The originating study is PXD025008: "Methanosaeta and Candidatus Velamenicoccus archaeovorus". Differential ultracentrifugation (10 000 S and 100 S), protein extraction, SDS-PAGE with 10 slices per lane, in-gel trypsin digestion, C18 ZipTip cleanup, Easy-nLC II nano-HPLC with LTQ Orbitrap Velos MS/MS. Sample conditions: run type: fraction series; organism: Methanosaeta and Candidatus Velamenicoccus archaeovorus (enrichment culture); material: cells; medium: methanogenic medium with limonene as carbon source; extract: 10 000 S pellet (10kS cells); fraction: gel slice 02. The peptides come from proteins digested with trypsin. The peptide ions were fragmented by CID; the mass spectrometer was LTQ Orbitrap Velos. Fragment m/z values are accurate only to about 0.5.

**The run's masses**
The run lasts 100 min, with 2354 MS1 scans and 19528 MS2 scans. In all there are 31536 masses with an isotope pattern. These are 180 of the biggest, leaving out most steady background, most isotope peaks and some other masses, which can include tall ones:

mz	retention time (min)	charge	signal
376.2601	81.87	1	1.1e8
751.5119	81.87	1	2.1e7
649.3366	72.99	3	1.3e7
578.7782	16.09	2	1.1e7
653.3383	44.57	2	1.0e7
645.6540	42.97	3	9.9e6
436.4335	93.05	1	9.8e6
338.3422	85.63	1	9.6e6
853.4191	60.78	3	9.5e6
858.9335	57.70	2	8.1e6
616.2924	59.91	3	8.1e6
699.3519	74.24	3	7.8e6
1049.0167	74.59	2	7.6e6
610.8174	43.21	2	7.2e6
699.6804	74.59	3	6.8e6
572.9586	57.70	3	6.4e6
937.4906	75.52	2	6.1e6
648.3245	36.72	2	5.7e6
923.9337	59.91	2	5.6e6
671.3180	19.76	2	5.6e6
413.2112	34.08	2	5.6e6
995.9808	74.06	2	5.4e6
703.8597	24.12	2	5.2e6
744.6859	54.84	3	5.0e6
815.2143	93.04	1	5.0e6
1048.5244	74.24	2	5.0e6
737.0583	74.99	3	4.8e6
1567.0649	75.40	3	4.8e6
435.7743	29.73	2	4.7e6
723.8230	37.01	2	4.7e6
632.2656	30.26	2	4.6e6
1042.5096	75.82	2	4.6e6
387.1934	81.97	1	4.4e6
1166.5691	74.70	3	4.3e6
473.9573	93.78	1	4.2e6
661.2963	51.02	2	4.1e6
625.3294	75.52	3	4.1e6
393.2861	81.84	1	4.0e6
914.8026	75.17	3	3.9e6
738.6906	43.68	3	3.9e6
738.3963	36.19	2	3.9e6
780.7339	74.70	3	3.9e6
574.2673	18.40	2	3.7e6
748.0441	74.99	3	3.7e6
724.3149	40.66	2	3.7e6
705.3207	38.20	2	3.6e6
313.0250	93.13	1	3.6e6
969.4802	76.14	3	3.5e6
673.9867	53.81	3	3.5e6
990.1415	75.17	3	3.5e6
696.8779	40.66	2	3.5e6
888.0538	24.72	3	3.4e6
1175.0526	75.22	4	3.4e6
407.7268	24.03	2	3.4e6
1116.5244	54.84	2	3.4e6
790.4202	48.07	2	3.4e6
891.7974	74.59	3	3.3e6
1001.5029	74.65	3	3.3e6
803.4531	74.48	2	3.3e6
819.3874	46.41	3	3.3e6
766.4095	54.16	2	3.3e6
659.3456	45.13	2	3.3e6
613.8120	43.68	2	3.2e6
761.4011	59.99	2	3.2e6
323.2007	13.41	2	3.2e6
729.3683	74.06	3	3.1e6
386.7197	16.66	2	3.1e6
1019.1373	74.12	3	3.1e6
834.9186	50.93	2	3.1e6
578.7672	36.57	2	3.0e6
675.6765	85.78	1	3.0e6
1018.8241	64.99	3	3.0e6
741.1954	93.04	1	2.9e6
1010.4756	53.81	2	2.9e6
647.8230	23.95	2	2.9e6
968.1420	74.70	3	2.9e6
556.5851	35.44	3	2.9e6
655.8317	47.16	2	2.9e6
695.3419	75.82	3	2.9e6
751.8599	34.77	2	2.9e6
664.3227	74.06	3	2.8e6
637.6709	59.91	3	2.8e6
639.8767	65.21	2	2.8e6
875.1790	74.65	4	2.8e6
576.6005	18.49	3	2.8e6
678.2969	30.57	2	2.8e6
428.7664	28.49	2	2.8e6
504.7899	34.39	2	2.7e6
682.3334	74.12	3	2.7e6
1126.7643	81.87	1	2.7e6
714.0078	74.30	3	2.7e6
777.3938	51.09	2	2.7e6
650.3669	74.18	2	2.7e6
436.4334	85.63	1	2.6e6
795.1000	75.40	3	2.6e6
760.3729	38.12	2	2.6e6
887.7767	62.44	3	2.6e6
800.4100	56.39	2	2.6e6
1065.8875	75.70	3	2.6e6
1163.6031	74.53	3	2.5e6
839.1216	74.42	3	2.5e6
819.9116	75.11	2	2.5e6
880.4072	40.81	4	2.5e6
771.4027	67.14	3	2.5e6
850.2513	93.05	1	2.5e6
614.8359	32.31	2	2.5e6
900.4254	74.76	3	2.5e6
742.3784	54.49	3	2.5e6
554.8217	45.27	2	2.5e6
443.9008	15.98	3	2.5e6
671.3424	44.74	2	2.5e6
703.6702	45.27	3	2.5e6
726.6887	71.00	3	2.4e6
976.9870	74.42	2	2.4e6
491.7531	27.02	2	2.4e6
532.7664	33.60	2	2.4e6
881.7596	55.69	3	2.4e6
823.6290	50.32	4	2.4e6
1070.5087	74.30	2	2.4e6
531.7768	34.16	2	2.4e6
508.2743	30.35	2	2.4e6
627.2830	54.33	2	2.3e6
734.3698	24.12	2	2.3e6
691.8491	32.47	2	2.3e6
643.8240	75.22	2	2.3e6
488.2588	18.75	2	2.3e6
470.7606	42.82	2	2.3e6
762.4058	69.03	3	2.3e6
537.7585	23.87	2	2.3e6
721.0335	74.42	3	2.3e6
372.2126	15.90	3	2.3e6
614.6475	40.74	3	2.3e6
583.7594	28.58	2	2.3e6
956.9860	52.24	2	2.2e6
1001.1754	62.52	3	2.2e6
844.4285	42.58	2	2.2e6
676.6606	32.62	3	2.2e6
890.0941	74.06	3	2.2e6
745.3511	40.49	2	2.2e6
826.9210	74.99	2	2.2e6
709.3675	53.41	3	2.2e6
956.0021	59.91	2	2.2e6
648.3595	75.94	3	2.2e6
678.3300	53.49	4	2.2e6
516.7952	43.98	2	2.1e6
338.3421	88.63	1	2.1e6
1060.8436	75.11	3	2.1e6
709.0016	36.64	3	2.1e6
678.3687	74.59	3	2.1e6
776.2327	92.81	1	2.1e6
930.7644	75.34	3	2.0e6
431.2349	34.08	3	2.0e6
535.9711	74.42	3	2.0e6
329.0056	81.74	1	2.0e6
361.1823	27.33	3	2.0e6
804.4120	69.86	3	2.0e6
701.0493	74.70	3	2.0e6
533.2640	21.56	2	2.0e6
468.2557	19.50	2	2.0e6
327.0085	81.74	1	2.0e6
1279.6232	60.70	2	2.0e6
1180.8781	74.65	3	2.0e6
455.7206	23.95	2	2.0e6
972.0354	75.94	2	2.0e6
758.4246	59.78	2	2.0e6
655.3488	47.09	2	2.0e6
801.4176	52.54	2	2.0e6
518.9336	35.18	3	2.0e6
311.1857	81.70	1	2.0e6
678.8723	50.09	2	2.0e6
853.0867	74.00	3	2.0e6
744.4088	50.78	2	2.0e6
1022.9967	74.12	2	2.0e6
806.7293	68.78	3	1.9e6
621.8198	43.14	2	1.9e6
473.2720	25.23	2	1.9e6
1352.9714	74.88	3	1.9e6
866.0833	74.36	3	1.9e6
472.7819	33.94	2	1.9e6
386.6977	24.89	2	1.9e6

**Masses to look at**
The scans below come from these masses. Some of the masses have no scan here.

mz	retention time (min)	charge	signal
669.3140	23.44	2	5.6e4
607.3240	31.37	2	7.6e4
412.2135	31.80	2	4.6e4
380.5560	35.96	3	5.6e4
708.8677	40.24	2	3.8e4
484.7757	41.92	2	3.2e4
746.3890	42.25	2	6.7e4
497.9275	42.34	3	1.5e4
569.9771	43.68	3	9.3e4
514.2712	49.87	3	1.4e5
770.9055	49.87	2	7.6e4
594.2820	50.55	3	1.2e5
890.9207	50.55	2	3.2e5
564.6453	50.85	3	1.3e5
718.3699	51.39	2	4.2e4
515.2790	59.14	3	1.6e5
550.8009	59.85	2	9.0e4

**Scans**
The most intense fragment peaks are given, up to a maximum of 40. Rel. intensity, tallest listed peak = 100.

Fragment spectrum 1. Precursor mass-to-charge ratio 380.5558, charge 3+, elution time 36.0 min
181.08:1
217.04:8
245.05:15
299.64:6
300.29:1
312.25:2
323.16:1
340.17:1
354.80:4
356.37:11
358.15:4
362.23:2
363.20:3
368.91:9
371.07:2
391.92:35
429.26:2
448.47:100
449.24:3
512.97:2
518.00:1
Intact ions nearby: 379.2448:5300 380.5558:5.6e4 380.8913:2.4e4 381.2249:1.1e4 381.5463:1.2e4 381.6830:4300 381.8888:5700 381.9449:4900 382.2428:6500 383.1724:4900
Matched peaks: 448.47 y8^2, 391.92 y7^2, 245.05 b2, 356.37 y6^2, 217.04 a2, 299.64 y5^2, 358.15 b3
Hits:
1. DELALGRPLR (confidence 99%)

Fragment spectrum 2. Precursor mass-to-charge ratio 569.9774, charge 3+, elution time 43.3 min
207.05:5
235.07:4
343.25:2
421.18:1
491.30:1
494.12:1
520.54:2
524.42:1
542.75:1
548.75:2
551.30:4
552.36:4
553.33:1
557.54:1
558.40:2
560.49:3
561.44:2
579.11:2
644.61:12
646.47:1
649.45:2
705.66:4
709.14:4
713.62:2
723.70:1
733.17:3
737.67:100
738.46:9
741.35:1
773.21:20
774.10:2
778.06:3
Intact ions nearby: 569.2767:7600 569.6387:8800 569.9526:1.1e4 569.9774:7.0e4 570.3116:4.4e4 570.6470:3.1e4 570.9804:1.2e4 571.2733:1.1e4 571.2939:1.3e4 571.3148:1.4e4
Matched peaks: 737.67 y14^2, 773.21 y15^2, 644.61 y12^2, 207.05 a2, 235.07 b2, 709.14 y13^2, 579.11 y11^2
Hits:
1. YAGEMGLVIKPM[Oxidation]AIAK (confidence 95%)

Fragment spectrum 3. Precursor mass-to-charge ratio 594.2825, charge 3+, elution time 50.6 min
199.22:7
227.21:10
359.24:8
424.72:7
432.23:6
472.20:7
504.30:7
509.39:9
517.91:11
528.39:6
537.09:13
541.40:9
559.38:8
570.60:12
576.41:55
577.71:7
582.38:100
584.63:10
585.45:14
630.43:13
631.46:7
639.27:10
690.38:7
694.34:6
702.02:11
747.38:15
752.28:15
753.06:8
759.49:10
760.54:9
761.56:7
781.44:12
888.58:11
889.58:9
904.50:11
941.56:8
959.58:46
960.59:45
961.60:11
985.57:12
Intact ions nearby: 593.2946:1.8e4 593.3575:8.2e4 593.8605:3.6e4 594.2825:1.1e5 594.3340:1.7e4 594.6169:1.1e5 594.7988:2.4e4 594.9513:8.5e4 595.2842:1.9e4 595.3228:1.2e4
Matched peaks: 747.38 y7, 630.43 b13-H2O^2 or b6-H2O, 517.91 b10^2, 702.02 y13-H2O^2, 639.27 b13^2, 690.38 y6, 504.30 y4, 424.72 y8^2
Hits:
1. DGSTWTTIATGVSNENK (confidence 90%)

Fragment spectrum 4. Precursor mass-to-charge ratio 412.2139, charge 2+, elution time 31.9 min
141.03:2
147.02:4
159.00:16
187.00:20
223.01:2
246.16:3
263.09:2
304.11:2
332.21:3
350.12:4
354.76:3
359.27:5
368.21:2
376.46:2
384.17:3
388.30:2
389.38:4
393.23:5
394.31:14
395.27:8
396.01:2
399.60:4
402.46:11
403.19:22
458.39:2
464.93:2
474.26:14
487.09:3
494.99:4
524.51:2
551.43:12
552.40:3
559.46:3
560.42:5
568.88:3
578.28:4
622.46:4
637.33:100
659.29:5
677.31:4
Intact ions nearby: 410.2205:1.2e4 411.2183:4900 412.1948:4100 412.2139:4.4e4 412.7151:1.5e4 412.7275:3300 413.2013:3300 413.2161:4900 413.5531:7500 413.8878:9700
Matched peaks: 637.33 y5, 403.19 precursor-H2O^2, 187.00 b2, 159.00 a2, 474.26 y4, 659.29 b6-H2O, 359.27 y3, 677.31 b6, 147.02 y1, 350.12 b3, 578.28 b5, 332.21 b3-H2O, 354.76 y6^2, 246.16 y2
Hits:
1. DAYDIVK (confidence 99%)

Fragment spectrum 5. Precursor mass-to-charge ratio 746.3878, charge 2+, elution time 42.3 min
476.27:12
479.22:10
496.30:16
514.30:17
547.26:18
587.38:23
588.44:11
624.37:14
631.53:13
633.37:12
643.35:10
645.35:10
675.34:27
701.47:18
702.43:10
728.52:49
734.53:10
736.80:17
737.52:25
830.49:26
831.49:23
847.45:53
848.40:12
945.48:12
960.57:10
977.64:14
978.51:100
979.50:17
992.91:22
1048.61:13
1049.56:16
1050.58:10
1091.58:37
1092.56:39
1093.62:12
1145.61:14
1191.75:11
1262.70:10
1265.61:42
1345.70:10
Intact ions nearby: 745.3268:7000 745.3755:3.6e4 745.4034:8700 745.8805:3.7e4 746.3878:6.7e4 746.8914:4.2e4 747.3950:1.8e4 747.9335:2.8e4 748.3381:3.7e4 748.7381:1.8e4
Matched peaks: 978.51 y9, 847.45 y8, 1265.61 y12, 1091.58 y10, 675.34 y6, 737.52 precursor-H2O^2, 547.26 y5, 514.30 b5, 979.50 y9 isotope, 496.30 b5-H2O, 1145.61 b11, 633.37 y12^2, 848.40 y8 isotope, 945.48 b9, 476.27 y4, 645.35 b6, 1345.70 b13
Hits:
1. LISSLMTAQAEAEK (confidence 99%)

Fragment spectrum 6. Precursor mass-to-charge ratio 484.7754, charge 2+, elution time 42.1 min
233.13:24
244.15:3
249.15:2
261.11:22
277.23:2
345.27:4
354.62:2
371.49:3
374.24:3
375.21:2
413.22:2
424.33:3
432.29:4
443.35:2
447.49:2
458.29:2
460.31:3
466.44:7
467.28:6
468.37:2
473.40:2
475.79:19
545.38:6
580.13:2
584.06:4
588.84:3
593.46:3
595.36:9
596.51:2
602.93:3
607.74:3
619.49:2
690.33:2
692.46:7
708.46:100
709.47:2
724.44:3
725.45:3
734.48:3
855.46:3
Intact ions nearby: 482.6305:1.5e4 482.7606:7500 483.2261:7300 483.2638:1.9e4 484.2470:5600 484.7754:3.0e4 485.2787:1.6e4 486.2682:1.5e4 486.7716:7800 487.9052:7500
Matched peaks: 708.46 y6, 233.13 a2, 261.11 b2, 475.79 precursor-H2O^2, 545.38 y5, 345.27 y3, 725.45 b6, 424.33 b3, 709.47 y6 isotope
Hits:
1. FIYSLTPK (confidence 95%)

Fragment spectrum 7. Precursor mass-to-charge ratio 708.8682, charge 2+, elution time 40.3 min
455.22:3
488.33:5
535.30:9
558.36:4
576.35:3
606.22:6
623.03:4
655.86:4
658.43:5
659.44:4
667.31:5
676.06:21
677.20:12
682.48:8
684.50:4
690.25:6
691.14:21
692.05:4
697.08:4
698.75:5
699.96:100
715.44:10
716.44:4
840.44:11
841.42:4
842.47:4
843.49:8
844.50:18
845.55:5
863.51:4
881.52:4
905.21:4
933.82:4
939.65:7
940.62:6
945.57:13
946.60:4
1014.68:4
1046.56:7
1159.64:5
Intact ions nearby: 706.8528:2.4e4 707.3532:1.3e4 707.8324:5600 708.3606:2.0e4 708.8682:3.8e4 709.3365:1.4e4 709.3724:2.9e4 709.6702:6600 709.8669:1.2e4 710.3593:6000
Matched peaks: 699.96 precursor-H2O^2, 844.50 y8, 945.57 y9, 715.44 y7, 1046.56 y10, 658.43 y6, 845.55 y8 isotope, 488.33 y4, 1159.64 y11, 684.50 b6-H2O, 716.44 y7 isotope, 946.60 y9 isotope, 455.22 b4-NH3
Hits:
1. QELTTEGGLDVVR (confidence 99%)

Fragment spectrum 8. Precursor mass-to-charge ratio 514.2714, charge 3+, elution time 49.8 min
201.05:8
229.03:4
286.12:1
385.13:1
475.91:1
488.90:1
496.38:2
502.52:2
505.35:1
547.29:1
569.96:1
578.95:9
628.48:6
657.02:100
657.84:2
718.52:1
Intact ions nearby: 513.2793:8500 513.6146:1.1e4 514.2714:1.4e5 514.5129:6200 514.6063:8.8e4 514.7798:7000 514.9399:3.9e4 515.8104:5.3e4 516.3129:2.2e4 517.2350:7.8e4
Matched peaks: 657.02 y12^2, 578.95 y10^2, 201.05 a2, 628.48 y11^2, 229.03 b2
Hits:
1. DLGVELHETPVGFK (confidence 90%)

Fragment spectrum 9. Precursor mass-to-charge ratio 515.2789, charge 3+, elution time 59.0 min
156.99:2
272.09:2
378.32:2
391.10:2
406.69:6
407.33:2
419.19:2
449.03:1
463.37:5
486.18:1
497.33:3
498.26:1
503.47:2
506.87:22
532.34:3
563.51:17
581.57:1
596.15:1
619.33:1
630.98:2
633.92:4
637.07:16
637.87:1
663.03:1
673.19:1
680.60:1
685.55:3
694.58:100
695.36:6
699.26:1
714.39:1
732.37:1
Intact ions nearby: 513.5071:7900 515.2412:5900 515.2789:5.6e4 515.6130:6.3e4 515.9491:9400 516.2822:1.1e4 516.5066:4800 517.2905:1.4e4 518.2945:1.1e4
Matched peaks: 694.58 y13^2, 506.87 y10^2, 563.51 y11^2, 637.07 y12^2, 406.69 y8^2, 532.34 b5, 272.09 b3, 391.10 a4, 732.37 b7
Hits:
1. GVDFISLGALTHSAR (confidence 99%)

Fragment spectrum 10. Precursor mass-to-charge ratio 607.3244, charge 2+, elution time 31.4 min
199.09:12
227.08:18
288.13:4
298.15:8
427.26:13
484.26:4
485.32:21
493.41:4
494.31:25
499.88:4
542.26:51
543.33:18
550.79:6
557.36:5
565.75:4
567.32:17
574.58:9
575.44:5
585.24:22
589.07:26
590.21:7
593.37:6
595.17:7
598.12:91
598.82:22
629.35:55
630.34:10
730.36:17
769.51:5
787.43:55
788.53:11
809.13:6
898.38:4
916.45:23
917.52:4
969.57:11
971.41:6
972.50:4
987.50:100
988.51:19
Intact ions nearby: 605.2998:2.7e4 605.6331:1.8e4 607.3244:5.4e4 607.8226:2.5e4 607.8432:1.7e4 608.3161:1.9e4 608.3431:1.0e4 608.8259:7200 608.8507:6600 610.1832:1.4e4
Matched peaks: 987.50 y9, 598.12 precursor-H2O^2, 629.35 y5, 787.43 y7, 494.31 y9^2, 916.45 y8, 585.24 b6, 485.32 y9-H2O^2, 988.51 y9 isotope, 227.08 b2, 567.32 b6-H2O, 730.36 y6, 427.26 b4, 199.09 a2, 969.57 y9-H2O, 788.53 y7 isotope, 630.34 y5 isotope, 298.15 b3, 550.79 y10^2, 557.36 a6, 288.13 y2, 484.26 b5, 917.52 y8 isotope
Hits:
1. IIAEGTPDEIR (confidence 99%)

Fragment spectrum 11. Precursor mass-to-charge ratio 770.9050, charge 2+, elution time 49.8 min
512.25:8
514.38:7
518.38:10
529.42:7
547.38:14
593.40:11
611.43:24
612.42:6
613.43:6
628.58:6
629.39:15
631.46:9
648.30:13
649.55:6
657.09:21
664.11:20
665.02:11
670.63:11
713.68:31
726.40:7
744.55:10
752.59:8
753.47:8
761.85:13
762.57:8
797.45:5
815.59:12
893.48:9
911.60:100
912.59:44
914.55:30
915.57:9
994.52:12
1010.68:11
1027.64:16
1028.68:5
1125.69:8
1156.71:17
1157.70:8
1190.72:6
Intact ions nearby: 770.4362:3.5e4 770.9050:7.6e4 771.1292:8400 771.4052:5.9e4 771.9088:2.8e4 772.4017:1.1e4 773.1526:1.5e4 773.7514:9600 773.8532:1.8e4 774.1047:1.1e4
Matched peaks: 713.68 y13^2, 914.55 y8, 657.09 y12^2, 1156.71 y10, 1027.64 y9, 547.38 y5, 648.30 y6, 761.85 precursor-H2O^2, 994.52 b9, 915.57 y8 isotope, 631.46 y6-NH3, 893.48 b8, 1157.70 y10 isotope, 529.42 y5-H2O, 628.58 y11^2, 1190.72 b11, 1028.68 y9 isotope
Hits:
1. DLGVELHETPVGFK (confidence 99%)

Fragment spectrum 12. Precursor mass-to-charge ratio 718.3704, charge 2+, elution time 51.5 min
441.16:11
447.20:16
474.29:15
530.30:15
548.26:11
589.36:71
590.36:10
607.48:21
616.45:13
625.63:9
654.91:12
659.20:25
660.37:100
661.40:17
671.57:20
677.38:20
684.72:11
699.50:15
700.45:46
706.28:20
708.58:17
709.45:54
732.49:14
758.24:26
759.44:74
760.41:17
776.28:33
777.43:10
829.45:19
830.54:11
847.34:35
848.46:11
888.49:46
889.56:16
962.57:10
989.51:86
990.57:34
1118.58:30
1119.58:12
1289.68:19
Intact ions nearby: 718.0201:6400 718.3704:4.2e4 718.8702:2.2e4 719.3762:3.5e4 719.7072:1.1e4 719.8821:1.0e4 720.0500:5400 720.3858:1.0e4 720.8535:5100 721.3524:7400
Matched peaks: 660.37 y6, 989.51 y9, 759.44 y7, 589.36 y5, 709.45 precursor-H2O^2, 888.49 y8, 847.34 b8, 990.57 y9 isotope, 776.28 b7, 1118.58 y10, 607.48 y11-H2O^2, 677.38 b6, 1289.68 b12, 829.45 b8-H2O, 760.41 y7 isotope, 661.40 y6 isotope, 447.20 b4, 889.56 y8 isotope, 474.29 y4, 530.30 b5-H2O, 616.45 y11^2, 1119.58 y10 isotope, 830.54 b8-H2O isotope, 848.46 b8 isotope, 548.26 b5, 962.57 b9, 590.36 y5 isotope, 777.43 b7 isotope
Hits:
1. FGLETEVAN[Deamidated]DVIK (confidence 99%)

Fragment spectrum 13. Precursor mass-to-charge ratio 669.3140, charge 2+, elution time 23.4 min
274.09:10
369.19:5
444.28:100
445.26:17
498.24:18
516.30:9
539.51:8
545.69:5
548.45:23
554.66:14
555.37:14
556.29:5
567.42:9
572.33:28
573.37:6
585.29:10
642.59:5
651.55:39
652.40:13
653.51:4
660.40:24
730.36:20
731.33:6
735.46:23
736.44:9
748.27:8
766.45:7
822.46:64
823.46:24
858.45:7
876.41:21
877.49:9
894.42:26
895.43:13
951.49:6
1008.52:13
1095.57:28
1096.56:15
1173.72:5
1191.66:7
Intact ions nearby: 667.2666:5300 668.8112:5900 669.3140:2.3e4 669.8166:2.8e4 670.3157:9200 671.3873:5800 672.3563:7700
Matched peaks: 444.28 y4, 822.46 y7, 572.33 y5, 1095.57 y10, 894.42 b8, 823.46 y7 isotope, 660.40 precursor-H2O^2, 735.46 y6, 548.45 y10^2, 876.41 b8-H2O, 498.24 b5-H2O, 445.26 y4 isotope, 1096.56 y10 isotope, 555.37 y5-NH3, 1008.52 y9, 895.43 b8 isotope, 585.29 b6-H2O, 877.49 b8-H2O isotope, 516.30 b5, 736.44 y6 isotope, 539.51 y10-H2O^2, 766.45 b7, 573.37 y5 isotope, 951.49 y8, 1173.72 b11-H2O, 369.19 b4-H2O, 556.29 y5-NH3 isotope
Hits:
1. ELSGESYQPAEK (confidence 99%)

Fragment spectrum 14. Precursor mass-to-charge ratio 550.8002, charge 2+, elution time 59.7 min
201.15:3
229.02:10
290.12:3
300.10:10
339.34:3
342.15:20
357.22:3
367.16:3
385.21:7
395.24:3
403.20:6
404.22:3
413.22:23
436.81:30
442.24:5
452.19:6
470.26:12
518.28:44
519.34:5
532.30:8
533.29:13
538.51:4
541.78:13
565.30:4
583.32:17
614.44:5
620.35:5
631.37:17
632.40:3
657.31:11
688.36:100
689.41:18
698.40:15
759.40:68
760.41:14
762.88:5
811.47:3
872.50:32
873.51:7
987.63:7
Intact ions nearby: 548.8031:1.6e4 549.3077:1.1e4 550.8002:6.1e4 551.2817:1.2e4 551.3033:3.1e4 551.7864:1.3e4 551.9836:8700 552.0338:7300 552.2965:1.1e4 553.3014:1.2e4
Matched peaks: 688.36 y6, 759.40 y7, 518.28 y4, 872.50 y8, 436.81 y8^2, 413.22 b4, 342.15 b3, 689.41 y6 isotope, 631.37 y5, 583.32 b6, 698.40 b7, 760.41 y7 isotope, 541.78 precursor-H2O^2, 470.26 b5, 229.02 b2, 873.51 y8 isotope, 987.63 y9, 403.20 y3, 452.19 b5-H2O, 519.34 y4 isotope, 614.44 y5-NH3, 442.24 a5, 565.30 b6-H2O, 201.15 a2, 811.47 b8, 395.24 b4-H2O, 290.12 y2, 632.40 y5 isotope
Hits:
1. IDIAGIDIDR (confidence 99%)

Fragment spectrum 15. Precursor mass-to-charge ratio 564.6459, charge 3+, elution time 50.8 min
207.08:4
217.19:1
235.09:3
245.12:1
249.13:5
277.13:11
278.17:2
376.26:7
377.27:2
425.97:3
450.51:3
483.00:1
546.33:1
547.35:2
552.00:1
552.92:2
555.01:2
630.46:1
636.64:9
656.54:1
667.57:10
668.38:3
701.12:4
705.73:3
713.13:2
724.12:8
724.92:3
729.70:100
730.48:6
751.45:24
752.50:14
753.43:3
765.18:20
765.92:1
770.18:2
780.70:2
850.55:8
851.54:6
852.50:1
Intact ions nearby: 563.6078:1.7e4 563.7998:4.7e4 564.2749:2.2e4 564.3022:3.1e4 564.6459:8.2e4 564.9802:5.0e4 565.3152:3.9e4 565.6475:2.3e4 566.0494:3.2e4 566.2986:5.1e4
Compared with scan 2, the neutral mass is about 15.99 Da lighter. Recurring here: scan 2's b2. Moved by the same mass, divided by the ion's charge: that scan's y12^2 to 636.64, y13^2 to 701.12, y14^2 to 729.70, y15^2 to 765.18.
Matched peaks: 729.70 y14^2, 765.18 y15^2, 636.64 y12^2, 207.08 a2, 701.12 y13^2, 235.09 b2
Hits:
1. YAGEMGLVIKPMAIAK (confidence 90%)

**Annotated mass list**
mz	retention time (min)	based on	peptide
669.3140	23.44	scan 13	ELSGESYQPAEK
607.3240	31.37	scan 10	IIAEGTPDEIR
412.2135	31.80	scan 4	DAYDIVK
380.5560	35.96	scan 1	DELALGRPLR
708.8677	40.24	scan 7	QELTTEGGLDVVR
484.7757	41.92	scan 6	FIYSLTPK
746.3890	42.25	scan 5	LISSLMTAQAEAEK
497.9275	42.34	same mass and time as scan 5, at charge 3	LISSLMTAQAEAEK
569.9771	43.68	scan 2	YAGEMGLVIKPM[Oxidation]AIAK
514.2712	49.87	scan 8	DLGVELHETPVGFK
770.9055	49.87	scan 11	DLGVELHETPVGFK
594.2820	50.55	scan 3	DGSTWTTIATGVSNENK
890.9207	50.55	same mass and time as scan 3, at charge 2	DGSTWTTIATGVSNENK
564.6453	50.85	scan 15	YAGEMGLVIKPMAIAK
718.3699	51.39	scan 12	FGLETEVAN[Deamidated]DVIK
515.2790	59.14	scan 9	GVDFISLGALTHSAR
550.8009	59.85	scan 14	IDIAGIDIDR